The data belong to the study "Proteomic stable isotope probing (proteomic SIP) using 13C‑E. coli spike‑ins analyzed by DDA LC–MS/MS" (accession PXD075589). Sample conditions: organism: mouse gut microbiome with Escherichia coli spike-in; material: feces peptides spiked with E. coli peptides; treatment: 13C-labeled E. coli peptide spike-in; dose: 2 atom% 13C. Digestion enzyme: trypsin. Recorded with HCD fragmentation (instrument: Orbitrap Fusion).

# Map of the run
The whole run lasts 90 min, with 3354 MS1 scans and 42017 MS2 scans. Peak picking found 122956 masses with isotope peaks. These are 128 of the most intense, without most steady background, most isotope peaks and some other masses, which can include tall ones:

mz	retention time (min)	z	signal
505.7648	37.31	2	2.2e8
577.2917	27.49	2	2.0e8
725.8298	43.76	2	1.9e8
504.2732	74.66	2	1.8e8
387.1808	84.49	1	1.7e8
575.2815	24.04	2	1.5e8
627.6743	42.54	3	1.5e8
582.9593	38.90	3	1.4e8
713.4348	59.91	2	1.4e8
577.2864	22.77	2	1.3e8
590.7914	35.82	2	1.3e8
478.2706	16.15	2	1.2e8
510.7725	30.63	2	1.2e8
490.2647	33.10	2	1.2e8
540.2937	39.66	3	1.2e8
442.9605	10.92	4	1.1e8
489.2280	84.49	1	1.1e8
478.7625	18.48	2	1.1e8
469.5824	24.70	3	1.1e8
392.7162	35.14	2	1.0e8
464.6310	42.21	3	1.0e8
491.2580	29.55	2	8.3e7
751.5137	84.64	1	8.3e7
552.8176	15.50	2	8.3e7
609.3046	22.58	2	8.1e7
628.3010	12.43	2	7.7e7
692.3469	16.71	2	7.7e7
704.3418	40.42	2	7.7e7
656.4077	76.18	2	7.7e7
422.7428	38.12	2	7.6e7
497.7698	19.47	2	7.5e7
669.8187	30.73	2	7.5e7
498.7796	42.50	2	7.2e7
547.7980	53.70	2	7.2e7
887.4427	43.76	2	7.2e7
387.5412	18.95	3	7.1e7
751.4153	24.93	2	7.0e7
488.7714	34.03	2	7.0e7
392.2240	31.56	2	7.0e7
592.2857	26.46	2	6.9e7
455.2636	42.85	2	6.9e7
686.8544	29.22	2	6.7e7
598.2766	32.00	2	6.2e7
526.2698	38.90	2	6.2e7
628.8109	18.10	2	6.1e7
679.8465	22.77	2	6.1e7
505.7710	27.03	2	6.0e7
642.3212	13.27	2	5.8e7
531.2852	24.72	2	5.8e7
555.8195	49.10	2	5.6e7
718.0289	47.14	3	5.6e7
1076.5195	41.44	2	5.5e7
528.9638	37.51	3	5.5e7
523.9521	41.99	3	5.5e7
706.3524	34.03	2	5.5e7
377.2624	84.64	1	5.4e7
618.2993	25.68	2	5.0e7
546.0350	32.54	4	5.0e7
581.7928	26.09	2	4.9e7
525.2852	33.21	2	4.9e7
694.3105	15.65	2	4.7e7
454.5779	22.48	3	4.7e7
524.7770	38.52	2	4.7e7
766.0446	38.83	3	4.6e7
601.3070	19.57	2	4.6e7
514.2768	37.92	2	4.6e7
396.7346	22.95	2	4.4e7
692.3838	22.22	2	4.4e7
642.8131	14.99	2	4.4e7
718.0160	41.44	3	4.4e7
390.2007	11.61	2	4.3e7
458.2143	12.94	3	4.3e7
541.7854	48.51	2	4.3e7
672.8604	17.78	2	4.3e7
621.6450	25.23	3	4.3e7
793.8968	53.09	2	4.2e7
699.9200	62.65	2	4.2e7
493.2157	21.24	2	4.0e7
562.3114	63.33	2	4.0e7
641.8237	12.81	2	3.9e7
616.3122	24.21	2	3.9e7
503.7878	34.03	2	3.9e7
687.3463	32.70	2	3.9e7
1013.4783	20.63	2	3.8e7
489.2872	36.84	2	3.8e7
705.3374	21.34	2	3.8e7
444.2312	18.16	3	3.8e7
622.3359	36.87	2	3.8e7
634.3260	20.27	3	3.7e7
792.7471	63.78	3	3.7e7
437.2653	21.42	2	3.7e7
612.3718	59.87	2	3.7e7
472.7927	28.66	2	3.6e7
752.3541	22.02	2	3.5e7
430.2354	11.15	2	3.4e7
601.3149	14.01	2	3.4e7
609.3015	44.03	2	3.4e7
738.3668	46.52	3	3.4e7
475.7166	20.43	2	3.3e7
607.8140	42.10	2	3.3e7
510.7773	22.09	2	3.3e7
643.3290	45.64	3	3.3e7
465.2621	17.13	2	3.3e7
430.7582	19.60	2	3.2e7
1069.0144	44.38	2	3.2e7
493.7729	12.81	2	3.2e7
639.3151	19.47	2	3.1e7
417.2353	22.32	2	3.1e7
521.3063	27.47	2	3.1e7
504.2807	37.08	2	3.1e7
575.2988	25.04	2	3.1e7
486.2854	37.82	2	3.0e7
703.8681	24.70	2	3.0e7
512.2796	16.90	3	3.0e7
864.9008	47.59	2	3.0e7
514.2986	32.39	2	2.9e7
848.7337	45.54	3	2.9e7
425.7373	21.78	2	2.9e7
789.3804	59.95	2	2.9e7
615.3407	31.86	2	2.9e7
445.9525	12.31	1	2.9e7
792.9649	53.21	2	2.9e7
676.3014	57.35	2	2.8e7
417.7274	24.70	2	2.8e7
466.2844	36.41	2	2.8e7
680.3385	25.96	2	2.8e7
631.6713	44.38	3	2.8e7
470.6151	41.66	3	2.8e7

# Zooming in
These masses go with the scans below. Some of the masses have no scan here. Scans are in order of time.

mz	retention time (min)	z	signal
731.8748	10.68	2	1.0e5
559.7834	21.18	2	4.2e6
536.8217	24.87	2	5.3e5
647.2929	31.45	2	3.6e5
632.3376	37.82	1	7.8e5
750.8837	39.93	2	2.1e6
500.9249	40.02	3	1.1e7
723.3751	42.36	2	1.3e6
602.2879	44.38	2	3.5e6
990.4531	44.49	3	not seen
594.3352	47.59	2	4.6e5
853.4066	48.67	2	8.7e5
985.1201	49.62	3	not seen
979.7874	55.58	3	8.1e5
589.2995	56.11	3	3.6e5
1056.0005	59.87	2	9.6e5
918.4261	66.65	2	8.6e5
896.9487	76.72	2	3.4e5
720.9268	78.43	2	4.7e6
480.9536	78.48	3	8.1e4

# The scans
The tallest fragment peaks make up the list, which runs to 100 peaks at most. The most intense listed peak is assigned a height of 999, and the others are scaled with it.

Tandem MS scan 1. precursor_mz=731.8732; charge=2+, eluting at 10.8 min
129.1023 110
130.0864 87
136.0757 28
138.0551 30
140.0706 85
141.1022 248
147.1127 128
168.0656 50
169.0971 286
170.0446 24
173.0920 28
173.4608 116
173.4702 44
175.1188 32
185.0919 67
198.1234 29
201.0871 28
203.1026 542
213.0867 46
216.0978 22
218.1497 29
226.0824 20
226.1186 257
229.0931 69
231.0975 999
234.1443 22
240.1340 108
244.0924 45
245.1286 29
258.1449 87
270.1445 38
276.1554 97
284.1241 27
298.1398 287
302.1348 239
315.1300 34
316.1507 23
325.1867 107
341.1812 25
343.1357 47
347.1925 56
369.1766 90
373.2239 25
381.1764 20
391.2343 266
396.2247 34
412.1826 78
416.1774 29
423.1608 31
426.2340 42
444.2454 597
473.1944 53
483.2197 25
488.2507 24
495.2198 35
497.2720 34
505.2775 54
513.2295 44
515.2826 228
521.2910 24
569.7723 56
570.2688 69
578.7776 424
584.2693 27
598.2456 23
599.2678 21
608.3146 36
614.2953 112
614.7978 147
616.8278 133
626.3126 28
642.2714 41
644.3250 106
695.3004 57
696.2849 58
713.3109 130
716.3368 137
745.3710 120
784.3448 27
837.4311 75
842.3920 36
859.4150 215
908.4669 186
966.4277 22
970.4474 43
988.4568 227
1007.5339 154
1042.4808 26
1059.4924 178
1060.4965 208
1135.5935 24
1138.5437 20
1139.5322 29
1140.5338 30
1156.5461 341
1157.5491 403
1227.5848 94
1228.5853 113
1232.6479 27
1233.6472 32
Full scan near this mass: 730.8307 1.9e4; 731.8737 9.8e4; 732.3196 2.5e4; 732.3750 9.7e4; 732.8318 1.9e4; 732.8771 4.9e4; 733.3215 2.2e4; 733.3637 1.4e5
Proposed sequence: TEPQVASTQTTTAK, 99%
Peak labels: 147.1127 = y1 | 218.1497 = y2 | 521.2910 = y5 | 837.4311 = y8 | 908.4669 = y9 | 1007.5339 = y10 | 1135.5935 = y11 | 1232.6479 = y12 | 616.8278 = y12^2 | 231.0975 = b2 | 626.3126 = b6 | 129.1023 = y1-H2O | 130.0864 = y1-NH3 | 213.0867 = b2-H2O | 1227.5848 = b12-H2O | 203.1026 = a2 | 240.1340 = internal-VAS-H2O | 258.1449 = internal-VAS | 325.1867 = internal-PQV | 396.2247 = internal-PQVA | 1228.5853 = b12-H2O 13C | 1233.6472 = y12 13C

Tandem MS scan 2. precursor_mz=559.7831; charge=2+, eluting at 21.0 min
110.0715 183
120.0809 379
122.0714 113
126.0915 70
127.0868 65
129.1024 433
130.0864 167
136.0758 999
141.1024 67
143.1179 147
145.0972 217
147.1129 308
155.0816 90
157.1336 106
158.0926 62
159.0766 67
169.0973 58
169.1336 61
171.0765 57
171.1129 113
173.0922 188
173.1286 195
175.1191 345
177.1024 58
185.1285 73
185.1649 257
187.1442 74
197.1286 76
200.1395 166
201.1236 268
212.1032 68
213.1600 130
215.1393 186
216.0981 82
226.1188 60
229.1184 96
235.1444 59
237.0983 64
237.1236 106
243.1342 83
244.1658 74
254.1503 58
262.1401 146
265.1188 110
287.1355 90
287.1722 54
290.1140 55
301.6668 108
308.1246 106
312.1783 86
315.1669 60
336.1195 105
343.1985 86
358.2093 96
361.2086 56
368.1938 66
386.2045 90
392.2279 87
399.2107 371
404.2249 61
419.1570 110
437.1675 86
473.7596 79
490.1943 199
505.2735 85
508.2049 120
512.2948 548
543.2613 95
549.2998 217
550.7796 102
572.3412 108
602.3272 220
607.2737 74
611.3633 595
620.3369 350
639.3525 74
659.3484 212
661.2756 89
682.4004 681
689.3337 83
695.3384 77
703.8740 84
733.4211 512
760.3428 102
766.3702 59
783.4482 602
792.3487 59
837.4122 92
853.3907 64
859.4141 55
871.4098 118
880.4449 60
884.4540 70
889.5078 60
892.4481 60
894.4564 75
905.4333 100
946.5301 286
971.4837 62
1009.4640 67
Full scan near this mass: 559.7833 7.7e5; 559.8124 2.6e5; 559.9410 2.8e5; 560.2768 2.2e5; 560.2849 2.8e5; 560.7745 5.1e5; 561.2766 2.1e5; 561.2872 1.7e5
Proposed sequence: N(deam)GYTAVISHR, 99%
Peak labels: 175.1191 = y1 | 312.1783 = y2 | 399.2107 = y3 | 512.2948 = y4 | 611.3633 = y5 | 682.4004 = y6 | 783.4482 = y7 | 392.2279 = y7^2 | 473.7596 = y8^2 | 336.1195 = b3 | 437.1675 = b4 | 508.2049 = b5 | 607.2737 = b6 | 158.0926 = y1-NH3 | 419.1570 = b4-H2O | 490.1943 = b5-H2O | 308.1246 = a3 | 550.7796 = precursor-H2O^2 | 110.0715 = Imm-H | 136.0758 = Imm-Y

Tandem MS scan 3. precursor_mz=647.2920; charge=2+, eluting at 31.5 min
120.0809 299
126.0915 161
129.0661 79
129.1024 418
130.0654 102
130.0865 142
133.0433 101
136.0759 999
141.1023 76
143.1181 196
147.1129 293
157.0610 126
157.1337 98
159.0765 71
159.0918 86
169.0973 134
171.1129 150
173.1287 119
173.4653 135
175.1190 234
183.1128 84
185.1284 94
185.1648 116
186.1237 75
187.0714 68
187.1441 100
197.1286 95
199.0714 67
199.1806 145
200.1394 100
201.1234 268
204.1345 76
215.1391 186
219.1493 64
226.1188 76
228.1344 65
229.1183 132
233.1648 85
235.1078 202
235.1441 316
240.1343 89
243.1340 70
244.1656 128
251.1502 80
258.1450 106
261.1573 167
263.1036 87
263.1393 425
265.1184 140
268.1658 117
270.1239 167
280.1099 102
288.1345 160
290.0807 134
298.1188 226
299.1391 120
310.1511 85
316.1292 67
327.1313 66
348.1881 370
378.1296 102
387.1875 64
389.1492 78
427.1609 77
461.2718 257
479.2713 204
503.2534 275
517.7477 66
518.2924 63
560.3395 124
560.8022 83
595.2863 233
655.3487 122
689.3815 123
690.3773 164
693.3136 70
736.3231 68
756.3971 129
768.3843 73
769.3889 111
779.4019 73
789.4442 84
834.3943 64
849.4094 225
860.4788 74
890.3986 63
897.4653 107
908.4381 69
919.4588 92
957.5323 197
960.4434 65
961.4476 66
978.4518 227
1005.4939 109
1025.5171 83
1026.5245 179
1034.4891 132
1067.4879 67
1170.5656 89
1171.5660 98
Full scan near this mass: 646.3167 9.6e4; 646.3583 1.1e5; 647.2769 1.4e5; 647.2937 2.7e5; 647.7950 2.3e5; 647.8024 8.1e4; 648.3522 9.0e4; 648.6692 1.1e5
Proposed sequence: EWEC(cam)EVISNK, 99%
Peak labels: 147.1129 = y1 | 261.1573 = y2 | 348.1881 = y3 | 461.2718 = y4 | 560.3395 = y5 | 689.3815 = y6 | 849.4094 = y7 | 978.4518 = y8 | 316.1292 = b2 | 129.1024 = y1-H2O | 130.0865 = y1-NH3 | 960.4434 = y8-H2O | 298.1188 = b2-H2O | 427.1609 = b3-H2O | 288.1345 = a2 | 133.0433 = Imm-C(cam) | 159.0918 = Imm-W | 961.4476 = y8-H2O 13C

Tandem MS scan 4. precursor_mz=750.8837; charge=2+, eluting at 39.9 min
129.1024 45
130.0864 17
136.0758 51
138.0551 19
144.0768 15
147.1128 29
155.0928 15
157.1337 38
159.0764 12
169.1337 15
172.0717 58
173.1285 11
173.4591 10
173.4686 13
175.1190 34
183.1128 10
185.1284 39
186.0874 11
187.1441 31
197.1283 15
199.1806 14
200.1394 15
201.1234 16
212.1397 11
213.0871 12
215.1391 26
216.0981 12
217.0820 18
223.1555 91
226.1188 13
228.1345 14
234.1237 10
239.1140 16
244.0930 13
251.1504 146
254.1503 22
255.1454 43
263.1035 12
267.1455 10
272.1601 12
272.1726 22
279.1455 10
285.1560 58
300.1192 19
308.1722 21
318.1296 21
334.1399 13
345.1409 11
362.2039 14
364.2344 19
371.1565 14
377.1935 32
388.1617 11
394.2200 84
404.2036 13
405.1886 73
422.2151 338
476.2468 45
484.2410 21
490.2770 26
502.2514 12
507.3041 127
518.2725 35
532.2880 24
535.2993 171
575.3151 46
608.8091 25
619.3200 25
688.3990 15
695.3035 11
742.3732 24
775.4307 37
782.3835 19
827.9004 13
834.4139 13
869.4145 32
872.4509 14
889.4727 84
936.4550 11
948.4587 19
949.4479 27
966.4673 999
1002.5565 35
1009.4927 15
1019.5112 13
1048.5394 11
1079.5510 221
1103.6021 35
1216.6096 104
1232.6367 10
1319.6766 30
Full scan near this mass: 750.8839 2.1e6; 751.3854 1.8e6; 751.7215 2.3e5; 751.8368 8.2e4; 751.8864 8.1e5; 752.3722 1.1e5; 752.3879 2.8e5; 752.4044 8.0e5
Proposed sequence: NGLHLPSYSPYPR, 99%
Peak labels: 175.1190 = y1 | 272.1726 = y2 | 532.2880 = y4 | 619.3200 = y5 | 782.3835 = y6 | 869.4145 = y7 | 966.4673 = y8 | 1079.5510 = y9 | 1216.6096 = y10 | 608.8091 = y10^2 | 172.0717 = b2 | 285.1560 = b3 | 422.2151 = b4 | 535.2993 = b5 | 255.1454 = y2-NH3 | 948.4587 = y8-H2O | 949.4479 = y8-NH3 | 267.1455 = b3-H2O | 404.2036 = b4-H2O | 405.1886 = b4-NH3 | 518.2725 = b5-NH3 | 144.0768 = a2 | 394.2200 = a4 | 507.3041 = a5 | 742.3732 = precursor-NH3^2 | 223.1555 = internal-LH-CO | 251.1504 = internal-LH | 308.1722 = internal-GLH | 364.2344 = internal-LHL | 695.3035 = internal-PSYSPY | 136.0758 = Imm-Y

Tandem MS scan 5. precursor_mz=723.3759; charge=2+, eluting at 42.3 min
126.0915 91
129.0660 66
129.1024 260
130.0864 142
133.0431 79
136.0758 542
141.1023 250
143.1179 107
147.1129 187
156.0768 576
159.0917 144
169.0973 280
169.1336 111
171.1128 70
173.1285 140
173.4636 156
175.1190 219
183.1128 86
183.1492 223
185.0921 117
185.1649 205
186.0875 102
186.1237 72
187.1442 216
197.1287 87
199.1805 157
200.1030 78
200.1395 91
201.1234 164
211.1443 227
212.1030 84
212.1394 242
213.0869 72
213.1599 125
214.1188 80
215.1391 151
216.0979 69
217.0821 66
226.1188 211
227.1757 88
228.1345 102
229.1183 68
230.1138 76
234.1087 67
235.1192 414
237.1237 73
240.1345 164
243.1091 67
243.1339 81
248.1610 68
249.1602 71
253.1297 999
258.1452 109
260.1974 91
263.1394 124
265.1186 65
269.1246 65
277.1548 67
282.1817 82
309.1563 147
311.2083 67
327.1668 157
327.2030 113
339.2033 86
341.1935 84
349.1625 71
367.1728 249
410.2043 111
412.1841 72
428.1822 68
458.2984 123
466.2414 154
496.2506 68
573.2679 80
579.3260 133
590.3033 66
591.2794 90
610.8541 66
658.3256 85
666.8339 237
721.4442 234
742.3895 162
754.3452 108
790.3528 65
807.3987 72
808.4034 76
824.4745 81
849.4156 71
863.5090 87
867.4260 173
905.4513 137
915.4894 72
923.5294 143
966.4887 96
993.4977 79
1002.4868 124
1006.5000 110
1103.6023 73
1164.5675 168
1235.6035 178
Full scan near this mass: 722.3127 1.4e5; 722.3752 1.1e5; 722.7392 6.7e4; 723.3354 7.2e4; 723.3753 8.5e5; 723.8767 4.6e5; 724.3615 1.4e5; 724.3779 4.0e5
Proposed sequence: IPAGTTYYLVNPH, 99%
Peak labels: 156.0768 = y1 | 253.1297 = y2 | 367.1728 = y3 | 466.2414 = y4 | 579.3260 = y5 | 742.3895 = y6 | 905.4513 = y7 | 1006.5000 = y8 | 1164.5675 = y10 | 1235.6035 = y11 | 666.8339 = y12^2 | 211.1443 = b2 | 282.1817 = b3 | 339.2033 = b4 | 867.4260 = b8 | 235.1192 = y2-H2O | 349.1625 = y3-H2O | 658.3256 = y12-NH3^2 | 849.4156 = b8-H2O | 183.1492 = a2 | 311.2083 = a4 | 212.1030 = internal-AGT-H2O | 226.1188 = internal-PAG | 230.1138 = internal-AGT | 327.1668 = internal-PAGT | 327.2030 = internal-LVN | 428.1822 = internal-TYY | 591.2794 = internal-PAGTTY | 136.0758 = Imm-Y

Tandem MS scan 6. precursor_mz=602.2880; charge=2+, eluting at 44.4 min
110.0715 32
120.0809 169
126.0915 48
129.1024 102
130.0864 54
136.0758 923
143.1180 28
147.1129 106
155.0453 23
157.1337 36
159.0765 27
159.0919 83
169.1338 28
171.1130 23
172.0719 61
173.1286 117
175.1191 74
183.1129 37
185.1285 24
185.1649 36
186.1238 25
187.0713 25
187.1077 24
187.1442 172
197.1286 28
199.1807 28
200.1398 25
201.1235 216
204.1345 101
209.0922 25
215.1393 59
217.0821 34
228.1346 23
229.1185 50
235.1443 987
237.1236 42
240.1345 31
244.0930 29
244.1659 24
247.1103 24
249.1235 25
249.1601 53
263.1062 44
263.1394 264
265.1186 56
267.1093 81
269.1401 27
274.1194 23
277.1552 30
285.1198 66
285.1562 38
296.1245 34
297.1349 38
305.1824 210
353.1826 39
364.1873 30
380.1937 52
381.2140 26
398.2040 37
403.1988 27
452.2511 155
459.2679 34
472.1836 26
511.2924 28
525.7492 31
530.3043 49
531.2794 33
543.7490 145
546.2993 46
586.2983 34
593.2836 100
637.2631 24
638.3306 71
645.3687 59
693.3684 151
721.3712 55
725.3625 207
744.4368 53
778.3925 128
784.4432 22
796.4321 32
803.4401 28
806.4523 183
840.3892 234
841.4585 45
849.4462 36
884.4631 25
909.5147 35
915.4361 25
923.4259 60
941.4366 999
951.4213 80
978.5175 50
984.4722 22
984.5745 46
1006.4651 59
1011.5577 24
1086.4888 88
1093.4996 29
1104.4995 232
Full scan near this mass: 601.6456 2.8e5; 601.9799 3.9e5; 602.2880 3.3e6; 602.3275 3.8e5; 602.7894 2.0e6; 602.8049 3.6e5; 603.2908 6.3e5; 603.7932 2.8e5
Proposed sequence: VYTDSWFTGK, 99%
Peak labels: 147.1129 = y1 | 204.1345 = y2 | 305.1824 = y3 | 452.2511 = y4 | 638.3306 = y5 | 725.3625 = y6 | 840.3892 = y7 | 941.4366 = y8 | 1104.4995 = y9 | 263.1394 = b2 | 364.1873 = b3 | 129.1024 = y1-H2O | 130.0864 = y1-NH3 | 186.1238 = y2-H2O | 187.1077 = y2-NH3 | 923.4259 = y8-H2O | 1086.4888 = y9-H2O | 543.7490 = y9-H2O^2 | 235.1443 = a2 | 593.2836 = precursor-H2O^2 | 159.0765 = internal-TG | 217.0821 = internal-TD | 237.1236 = internal-YT-CO | 247.1103 = internal-YT-H2O | 249.1235 = internal-FT | 265.1186 = internal-YT | 274.1194 = internal-SW | 120.0809 = Imm-F | 136.0758 = Imm-Y | 159.0919 = Imm-W

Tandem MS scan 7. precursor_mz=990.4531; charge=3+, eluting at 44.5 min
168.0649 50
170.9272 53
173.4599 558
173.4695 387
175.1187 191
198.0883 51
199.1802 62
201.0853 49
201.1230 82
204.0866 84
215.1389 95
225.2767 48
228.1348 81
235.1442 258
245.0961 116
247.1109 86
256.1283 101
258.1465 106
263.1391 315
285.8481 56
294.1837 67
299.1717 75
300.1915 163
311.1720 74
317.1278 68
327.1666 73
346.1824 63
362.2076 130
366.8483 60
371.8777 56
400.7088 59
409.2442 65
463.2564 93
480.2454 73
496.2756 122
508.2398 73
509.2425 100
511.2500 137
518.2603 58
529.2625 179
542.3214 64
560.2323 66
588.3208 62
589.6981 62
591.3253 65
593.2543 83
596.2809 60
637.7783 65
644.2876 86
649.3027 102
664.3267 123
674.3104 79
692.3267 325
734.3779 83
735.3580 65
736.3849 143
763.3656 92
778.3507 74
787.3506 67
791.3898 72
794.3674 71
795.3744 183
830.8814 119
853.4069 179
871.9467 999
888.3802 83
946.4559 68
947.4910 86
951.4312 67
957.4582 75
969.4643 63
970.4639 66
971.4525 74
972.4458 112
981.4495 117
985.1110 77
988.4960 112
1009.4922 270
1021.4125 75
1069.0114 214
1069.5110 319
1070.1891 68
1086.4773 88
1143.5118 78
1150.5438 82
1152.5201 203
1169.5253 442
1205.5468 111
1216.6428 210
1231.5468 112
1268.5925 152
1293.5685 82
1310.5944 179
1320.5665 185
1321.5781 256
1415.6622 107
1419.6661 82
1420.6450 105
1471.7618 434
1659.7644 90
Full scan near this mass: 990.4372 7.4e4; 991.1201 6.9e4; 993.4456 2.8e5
Proposed sequence: YVVM(ox)SAPSKDDTPM(ox)FVC(cam)GVNQDSYVK, 90%
Peak labels: 409.2442 = y3 | 496.2756 = y4 | 853.4069 = y7 | 1009.4922 = y9 | 1169.5253 = y10 | 1268.5925 = y11 | 1415.6622 = y12 | 1659.7644 = y14 | 263.1391 = b2 | 362.2076 = b3 | 509.2425 = b4 | 596.2809 = b5 | 1310.5944 = b12 | 1143.5118 = y20-NH3^2 | 649.3027 = b6-H2O | 1293.5685 = b12-NH3 | 235.1442 = a2 | 256.1283 = internal-SAP | 317.1278 = internal-VC(cam)G | 346.1824 = internal-VVM(ox) | 644.2876 = internal-PSKDDT

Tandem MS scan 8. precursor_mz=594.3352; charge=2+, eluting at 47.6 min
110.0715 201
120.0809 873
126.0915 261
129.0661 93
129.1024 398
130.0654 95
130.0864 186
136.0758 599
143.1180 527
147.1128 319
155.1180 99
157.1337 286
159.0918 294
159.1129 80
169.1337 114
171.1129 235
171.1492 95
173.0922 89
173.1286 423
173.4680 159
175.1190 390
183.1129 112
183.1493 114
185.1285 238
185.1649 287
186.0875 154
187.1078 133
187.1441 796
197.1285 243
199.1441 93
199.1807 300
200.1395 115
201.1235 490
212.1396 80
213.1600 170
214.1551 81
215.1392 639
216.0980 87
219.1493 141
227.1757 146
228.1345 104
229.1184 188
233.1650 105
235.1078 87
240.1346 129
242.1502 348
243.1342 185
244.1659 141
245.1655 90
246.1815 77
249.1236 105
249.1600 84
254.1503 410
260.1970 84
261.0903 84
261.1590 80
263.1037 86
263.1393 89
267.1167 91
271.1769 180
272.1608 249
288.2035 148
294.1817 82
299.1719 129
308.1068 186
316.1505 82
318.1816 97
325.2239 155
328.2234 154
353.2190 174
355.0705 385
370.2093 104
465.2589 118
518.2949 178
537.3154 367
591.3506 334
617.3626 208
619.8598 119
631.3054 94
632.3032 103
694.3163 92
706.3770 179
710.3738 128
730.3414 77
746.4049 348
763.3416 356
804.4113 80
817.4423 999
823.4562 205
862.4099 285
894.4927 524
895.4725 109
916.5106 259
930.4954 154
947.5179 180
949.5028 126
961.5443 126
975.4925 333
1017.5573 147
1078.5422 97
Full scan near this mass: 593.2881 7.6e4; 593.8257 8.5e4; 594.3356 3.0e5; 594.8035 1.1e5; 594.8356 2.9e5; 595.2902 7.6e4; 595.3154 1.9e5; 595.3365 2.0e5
Proposed sequence: GLTVAEVTELR, 99%
Peak labels: 175.1190 = y1 | 288.2035 = y2 | 518.2949 = y4 | 617.3626 = y5 | 746.4049 = y6 | 817.4423 = y7 | 916.5106 = y8 | 1017.5573 = y9 | 171.1129 = b2 | 272.1608 = b3 | 271.1769 = y2-NH3 | 254.1503 = b3-H2O | 353.2190 = b4-H2O | 143.1180 = a2 | 244.1659 = a3

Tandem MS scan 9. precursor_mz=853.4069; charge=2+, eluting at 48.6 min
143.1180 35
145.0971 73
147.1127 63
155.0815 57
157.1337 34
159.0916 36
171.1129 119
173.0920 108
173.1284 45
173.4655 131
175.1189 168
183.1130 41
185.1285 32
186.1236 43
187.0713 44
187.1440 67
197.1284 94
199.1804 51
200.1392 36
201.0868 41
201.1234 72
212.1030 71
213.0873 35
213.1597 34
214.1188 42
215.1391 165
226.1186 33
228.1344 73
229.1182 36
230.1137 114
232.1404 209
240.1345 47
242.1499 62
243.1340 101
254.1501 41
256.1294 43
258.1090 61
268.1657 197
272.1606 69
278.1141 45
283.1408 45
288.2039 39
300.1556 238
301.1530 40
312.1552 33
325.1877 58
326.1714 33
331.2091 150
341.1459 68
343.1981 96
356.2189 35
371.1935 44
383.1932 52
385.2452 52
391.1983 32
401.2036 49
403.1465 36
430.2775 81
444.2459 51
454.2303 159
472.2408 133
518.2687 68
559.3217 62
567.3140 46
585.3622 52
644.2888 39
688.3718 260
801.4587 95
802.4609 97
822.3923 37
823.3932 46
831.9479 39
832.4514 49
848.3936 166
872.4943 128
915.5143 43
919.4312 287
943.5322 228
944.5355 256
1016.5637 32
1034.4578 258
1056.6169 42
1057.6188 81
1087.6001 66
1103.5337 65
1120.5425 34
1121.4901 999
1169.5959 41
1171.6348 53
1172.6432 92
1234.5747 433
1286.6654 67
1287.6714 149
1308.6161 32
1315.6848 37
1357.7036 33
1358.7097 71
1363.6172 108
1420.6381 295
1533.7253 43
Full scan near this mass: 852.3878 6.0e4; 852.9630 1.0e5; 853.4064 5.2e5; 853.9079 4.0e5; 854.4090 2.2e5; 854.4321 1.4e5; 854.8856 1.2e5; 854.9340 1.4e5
Proposed sequence: no confident match

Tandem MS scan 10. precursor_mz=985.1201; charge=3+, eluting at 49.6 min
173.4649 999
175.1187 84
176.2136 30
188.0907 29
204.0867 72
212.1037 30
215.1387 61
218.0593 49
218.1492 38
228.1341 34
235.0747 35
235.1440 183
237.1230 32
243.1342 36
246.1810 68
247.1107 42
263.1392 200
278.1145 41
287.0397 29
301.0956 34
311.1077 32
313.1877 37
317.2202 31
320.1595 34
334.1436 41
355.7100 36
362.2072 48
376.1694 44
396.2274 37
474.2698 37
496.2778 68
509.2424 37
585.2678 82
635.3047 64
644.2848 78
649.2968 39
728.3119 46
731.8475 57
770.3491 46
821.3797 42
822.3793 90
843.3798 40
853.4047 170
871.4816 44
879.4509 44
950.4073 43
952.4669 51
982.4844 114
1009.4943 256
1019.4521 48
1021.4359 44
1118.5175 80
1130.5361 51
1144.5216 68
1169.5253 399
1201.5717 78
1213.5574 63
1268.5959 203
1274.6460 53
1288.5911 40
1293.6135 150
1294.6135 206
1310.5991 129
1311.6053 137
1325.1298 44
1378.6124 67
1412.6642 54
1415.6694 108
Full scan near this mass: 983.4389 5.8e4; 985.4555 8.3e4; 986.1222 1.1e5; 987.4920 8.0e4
Relative to scan 7, the neutral mass is about 16.00 Da lighter. Recurring here: that scan's b4, b12, y4, y7, y9, y10, y11 and y12.
Proposed sequence: YVVM(ox)SAPSKDDTPMFVC(cam)GVNQDSYVK, 90%
Peak labels: 246.1810 = y2 | 496.2778 = y4 | 853.4047 = y7 | 952.4669 = y8 | 1009.4943 = y9 | 1169.5253 = y10 | 585.2678 = y10^2 | 1268.5959 = y11 | 1415.6694 = y12 | 822.3793 = y14^2 | 263.1392 = b2 | 362.2072 = b3 | 509.2424 = b4 | 1310.5991 = b12 | 843.3798 = b15^2 | 649.2968 = b6-H2O | 235.1440 = a2 | 313.1877 = internal-PSK | 334.1436 = internal-VM(ox)S | 376.1694 = internal-PMF | 644.2848 = internal-PSKDDT | 1311.6053 = b12 13C

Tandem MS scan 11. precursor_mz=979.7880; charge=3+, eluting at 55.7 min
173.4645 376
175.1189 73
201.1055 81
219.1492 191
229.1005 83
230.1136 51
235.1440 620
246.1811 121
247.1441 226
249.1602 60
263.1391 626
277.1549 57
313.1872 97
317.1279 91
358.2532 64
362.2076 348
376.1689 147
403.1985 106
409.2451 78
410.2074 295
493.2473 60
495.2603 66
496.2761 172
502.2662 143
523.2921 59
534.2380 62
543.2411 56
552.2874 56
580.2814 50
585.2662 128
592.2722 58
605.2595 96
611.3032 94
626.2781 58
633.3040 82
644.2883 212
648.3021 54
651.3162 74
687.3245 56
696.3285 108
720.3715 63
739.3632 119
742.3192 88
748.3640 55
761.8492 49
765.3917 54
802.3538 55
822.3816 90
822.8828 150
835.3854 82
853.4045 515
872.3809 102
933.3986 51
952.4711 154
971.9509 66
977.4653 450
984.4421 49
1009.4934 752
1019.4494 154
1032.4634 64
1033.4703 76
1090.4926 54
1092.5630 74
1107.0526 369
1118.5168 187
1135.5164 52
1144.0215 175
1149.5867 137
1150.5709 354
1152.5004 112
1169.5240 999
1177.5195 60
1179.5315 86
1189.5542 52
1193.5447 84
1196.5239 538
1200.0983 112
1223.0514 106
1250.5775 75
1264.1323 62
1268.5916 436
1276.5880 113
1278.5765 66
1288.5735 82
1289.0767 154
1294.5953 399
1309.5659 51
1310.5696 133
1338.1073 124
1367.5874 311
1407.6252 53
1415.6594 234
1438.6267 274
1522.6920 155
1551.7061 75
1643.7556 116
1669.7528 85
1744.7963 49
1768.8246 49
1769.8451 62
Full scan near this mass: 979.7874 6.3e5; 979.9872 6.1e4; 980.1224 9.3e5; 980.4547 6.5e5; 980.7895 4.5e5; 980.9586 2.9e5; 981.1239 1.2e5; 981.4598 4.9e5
Against scan 10, this peptide measures about 16.00 Da lighter. Shared peaks include scan 10's y7, y8, y9, y10, y10^2, y11, y12 and y14^2. Shifted by that mass: that scan's b4 to 493.2473, b12 to 1294.5953.
Proposed sequence: YVVMSAPSKDDTPMFVC(cam)GVNQDSYVK, 99%
Peak labels: 246.1811 = y2 | 409.2451 = y3 | 496.2761 = y4 | 611.3032 = y5 | 739.3632 = y6 | 853.4045 = y7 | 952.4711 = y8 | 1009.4934 = y9 | 1169.5240 = y10 | 585.2662 = y10^2 | 1268.5916 = y11 | 1415.6594 = y12 | 1643.7556 = y14 | 822.3816 = y14^2 | 1744.7963 = y15 | 1144.0215 = y20^2 | 1179.5315 = y21^2 | 1223.0514 = y22^2 | 1288.5735 = y23^2 | 1338.1073 = y24^2 | 263.1391 = b2 | 362.2076 = b3 | 493.2473 = b4 | 580.2814 = b5 | 651.3162 = b6 | 748.3640 = b7 | 1193.5447 = b11 | 1294.5953 = b12 | 696.3285 = b13^2 | 1522.6920 = b14 | 761.8492 = b14^2 | 1669.7528 = b15 | 1768.8246 = b16 | 1152.5004 = y10-NH3 | 1250.5775 = y11-H2O | 1135.5164 = y20-NH3^2 | 633.3040 = b6-H2O | 1276.5880 = b12-H2O | 687.3245 = b13-H2O^2 | 984.4421 = b18-H2O^2 | 235.1440 = a2 | 552.2874 = a5 | 720.3715 = a7 | 201.1055 = internal-PM-CO | 219.1492 = internal-FV-CO | 229.1005 = internal-PM | 247.1441 = internal-FV | 313.1872 = internal-PSK | 317.1279 = internal-VC(cam)G | 376.1689 = internal-PMF | 543.2411 = internal-PSKDD | 644.2883 = internal-PSKDDT | 822.8828 = y14^2 13C | 1289.0767 = y23^2 13C

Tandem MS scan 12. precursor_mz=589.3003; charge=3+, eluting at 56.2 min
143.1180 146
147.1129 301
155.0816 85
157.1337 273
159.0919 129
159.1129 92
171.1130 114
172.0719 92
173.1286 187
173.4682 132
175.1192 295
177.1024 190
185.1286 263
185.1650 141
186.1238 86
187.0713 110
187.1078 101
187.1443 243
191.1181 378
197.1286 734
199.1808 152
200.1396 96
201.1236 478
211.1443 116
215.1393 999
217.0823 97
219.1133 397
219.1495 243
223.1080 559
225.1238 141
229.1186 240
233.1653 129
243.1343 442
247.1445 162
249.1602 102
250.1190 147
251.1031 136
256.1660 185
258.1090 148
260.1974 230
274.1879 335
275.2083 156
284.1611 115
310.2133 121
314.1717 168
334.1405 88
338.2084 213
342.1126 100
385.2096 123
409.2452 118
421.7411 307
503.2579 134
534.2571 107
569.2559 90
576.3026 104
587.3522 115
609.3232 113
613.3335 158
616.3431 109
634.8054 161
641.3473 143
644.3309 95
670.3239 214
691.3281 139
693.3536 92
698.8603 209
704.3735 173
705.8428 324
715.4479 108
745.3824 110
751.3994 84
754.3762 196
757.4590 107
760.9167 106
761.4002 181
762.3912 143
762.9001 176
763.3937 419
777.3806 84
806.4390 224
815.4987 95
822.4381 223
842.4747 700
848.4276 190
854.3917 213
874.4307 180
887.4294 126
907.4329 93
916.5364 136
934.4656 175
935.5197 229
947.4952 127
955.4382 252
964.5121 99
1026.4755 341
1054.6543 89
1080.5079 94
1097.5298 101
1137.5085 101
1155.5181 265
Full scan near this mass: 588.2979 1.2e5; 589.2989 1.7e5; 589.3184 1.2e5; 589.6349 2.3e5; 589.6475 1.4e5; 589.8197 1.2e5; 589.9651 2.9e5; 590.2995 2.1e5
Proposed sequence: ELIAALEATYDDADKK, 99%
Peak labels: 147.1129 = y1 | 275.2083 = y2 | 576.3026 = y5 | 691.3281 = y6 | 854.3917 = y7 | 955.4382 = y8 | 1026.4755 = y9 | 1155.5181 = y10 | 634.8054 = y11^2 | 670.3239 = y12^2 | 705.8428 = y13^2 | 762.3912 = y14^2 | 243.1343 = b2 | 187.1078 = y3-NH3^2 | 1137.5085 = y10-H2O | 569.2559 = y10-H2O^2 | 225.1238 = b2-H2O | 338.2084 = b3-H2O | 409.2452 = b4-H2O | 215.1393 = a2 | 256.1660 = internal-IAA | 314.1717 = internal-ALE | 385.2096 = internal-AALE

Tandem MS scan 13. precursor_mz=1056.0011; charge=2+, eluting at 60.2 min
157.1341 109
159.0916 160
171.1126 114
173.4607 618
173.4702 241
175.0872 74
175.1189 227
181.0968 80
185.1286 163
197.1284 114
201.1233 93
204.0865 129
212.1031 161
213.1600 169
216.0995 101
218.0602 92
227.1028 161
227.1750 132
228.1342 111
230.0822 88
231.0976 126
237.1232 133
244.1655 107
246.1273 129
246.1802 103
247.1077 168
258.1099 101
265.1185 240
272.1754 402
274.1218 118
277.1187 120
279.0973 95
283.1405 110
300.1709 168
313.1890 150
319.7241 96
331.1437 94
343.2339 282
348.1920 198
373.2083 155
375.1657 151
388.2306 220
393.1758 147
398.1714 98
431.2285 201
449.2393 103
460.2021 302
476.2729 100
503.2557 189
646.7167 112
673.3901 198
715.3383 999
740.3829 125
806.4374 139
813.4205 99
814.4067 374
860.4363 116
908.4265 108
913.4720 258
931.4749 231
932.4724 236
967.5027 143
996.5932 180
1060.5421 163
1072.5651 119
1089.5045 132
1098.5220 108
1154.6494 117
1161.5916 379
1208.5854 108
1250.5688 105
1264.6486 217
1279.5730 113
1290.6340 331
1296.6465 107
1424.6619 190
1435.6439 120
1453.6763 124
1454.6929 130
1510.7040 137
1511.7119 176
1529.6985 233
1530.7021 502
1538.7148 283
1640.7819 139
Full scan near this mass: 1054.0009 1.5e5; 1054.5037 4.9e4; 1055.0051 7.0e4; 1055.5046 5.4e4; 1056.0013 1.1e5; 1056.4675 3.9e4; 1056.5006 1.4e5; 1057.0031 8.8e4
Proposed sequence: WIC(cam)LNC(cam)GYIAESETAPVK, 99%
Peak labels: 246.1802 = y2 | 343.2339 = y3 | 860.4363 = y8 | 931.4749 = y9 | 1264.6486 = y12 | 1424.6619 = y13 | 1538.7148 = y14 | 300.1709 = b2 | 460.2021 = b3 | 913.4720 = y9-H2O | 272.1754 = a2 | 159.0916 = Imm-W | 932.4724 = y9 13C

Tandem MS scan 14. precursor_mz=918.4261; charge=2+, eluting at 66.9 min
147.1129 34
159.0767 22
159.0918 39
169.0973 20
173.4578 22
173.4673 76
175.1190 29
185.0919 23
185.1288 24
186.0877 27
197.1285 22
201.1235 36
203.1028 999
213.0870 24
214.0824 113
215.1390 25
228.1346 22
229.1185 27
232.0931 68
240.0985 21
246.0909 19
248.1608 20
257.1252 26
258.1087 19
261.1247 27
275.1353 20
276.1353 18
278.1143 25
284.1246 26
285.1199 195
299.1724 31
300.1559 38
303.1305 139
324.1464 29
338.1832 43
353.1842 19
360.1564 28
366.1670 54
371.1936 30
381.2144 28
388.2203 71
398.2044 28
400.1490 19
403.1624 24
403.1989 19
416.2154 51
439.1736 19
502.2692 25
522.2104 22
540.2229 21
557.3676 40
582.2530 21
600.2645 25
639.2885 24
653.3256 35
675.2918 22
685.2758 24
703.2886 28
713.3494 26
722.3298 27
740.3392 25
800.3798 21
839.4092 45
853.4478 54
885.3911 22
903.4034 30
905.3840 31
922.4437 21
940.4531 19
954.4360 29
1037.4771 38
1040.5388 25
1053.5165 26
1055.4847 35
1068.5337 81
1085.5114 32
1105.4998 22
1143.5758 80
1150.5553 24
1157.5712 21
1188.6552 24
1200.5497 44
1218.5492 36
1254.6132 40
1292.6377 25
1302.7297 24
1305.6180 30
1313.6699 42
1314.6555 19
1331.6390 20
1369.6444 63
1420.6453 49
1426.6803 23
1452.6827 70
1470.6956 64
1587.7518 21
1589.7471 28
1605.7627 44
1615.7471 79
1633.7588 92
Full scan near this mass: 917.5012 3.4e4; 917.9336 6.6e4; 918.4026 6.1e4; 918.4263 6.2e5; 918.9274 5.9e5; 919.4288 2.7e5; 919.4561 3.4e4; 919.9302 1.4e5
Proposed sequence: SGSAIDSISLHWDTYPS, 99%
Peak labels: 203.1028 = y2 | 366.1670 = y3 | 905.3840 = y7 | 1105.4998 = y9 | 1305.6180 = y11 | 1420.6453 = y12 | 232.0931 = b3 | 303.1305 = b4 | 416.2154 = b5 | 1068.5337 = b11 | 1254.6132 = b12 | 1369.6444 = b13 | 1470.6956 = b14 | 1633.7588 = b15 | 185.0919 = y2-H2O | 214.0824 = b3-H2O | 285.1199 = b4-H2O | 398.2044 = b5-H2O | 600.2645 = b7-H2O | 713.3494 = b8-H2O | 800.3798 = b9-H2O | 1452.6827 = b14-H2O | 1615.7471 = b15-H2O | 275.1353 = a4 | 388.2203 = a5 | 1040.5388 = a11 | 1605.7627 = a15 | 159.0767 = internal-SA | 185.1288 = internal-AI | 201.1235 = internal-SI | 229.1185 = internal-ID | 261.1247 = internal-YP | 300.1559 = internal-AID | 324.1464 = internal-HW | 338.1832 = internal-SLH | 403.1624 = internal-WDT | 439.1736 = internal-HWD | 540.2229 = internal-HWDT | 159.0918 = Imm-W

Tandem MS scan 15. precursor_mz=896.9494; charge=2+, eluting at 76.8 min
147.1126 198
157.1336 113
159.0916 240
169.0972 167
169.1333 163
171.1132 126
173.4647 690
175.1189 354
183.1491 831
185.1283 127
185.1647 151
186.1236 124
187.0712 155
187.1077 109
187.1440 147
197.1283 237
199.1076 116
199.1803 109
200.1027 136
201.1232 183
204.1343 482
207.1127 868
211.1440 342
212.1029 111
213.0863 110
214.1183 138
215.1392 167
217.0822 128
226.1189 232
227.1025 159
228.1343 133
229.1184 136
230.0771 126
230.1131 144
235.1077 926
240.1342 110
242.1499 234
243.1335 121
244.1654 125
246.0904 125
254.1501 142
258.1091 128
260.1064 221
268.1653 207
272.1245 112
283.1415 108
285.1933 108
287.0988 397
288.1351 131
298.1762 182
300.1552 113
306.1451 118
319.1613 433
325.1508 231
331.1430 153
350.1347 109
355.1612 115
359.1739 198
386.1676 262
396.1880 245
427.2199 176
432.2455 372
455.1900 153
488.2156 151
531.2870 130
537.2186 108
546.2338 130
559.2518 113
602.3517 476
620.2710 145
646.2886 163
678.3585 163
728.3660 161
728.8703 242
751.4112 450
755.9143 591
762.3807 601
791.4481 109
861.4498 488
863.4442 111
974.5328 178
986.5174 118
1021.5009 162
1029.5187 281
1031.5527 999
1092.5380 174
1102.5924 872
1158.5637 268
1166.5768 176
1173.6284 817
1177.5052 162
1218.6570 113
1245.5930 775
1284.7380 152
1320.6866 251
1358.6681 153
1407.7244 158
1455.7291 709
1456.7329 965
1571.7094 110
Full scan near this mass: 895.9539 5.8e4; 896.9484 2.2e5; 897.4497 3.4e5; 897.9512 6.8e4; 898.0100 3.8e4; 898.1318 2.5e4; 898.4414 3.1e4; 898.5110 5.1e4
Proposed sequence: no confident match

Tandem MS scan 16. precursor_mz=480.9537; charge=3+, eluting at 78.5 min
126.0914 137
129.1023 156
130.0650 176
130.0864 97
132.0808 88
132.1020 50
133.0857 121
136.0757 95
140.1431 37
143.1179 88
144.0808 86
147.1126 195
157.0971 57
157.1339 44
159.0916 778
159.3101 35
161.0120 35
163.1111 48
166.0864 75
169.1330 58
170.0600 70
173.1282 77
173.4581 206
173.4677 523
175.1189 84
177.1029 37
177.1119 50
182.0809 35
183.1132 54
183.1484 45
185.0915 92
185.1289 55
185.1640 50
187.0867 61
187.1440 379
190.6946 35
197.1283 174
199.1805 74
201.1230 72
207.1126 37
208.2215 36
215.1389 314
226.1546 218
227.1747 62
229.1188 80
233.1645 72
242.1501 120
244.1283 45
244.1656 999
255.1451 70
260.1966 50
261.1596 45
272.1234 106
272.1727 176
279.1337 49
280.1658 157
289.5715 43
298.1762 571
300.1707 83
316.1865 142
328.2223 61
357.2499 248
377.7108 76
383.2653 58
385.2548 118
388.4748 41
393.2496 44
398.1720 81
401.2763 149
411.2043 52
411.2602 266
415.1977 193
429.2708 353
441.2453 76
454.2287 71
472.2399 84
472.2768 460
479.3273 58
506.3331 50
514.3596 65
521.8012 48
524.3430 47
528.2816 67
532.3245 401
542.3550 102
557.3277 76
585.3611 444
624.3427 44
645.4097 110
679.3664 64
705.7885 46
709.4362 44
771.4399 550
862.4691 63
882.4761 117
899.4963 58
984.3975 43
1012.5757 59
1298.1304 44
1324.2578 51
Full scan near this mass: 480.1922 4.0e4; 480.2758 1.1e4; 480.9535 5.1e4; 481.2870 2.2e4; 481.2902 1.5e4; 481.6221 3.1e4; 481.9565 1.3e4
Proposed sequence: ITTLLQWLDLPK, 99%
Peak labels: 147.1126 = y1 | 244.1656 = y2 | 357.2499 = y3 | 472.2768 = y4 | 585.3611 = y5 | 771.4399 = y6 | 899.4963 = y7 | 1012.5757 = y8 | 215.1389 = b2 | 316.1865 = b3 | 429.2708 = b4 | 542.3550 = b5 | 129.1023 = y1-H2O | 130.0864 = y1-NH3 | 226.1546 = y2-H2O | 377.7108 = y6-NH3^2 | 882.4761 = y7-NH3 | 441.2453 = y7-H2O^2 | 197.1283 = b2-H2O | 298.1762 = b3-H2O | 411.2602 = b4-H2O | 524.3430 = b5-H2O | 187.1440 = a2 | 401.2763 = a4 | 514.3596 = a5 | 199.1805 = internal-LL-CO | 201.1230 = internal-LD-CO | 227.1747 = internal-LL | 229.1188 = internal-LD | 242.1501 = internal-LQ | 300.1707 = internal-WL | 328.2223 = internal-TLL | 415.1977 = internal-WLD | 528.2816 = internal-WLDL | 159.0916 = Imm-W

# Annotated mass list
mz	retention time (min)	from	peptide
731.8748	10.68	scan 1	TEPQVASTQTTTAK
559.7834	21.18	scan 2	N(deam)GYTAVISHR
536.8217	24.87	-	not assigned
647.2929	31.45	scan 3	EWEC(cam)EVISNK
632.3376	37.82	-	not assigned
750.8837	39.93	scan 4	NGLHLPSYSPYPR
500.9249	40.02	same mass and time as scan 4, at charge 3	NGLHLPSYSPYPR
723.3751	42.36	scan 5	IPAGTTYYLVNPH
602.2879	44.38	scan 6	VYTDSWFTGK
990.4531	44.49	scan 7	YVVM(ox)SAPSKDDTPM(ox)FVC(cam)GVNQDSYVK
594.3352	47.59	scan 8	GLTVAEVTELR
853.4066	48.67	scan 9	not assigned
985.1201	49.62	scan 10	YVVM(ox)SAPSKDDTPMFVC(cam)GVNQDSYVK
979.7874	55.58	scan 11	YVVMSAPSKDDTPMFVC(cam)GVNQDSYVK
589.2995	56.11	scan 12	ELIAALEATYDDADKK
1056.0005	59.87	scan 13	WIC(cam)LNC(cam)GYIAESETAPVK
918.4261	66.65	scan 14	SGSAIDSISLHWDTYPS
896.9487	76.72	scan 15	not assigned
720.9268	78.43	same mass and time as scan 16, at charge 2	ITTLLQWLDLPK
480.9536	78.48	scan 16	ITTLLQWLDLPK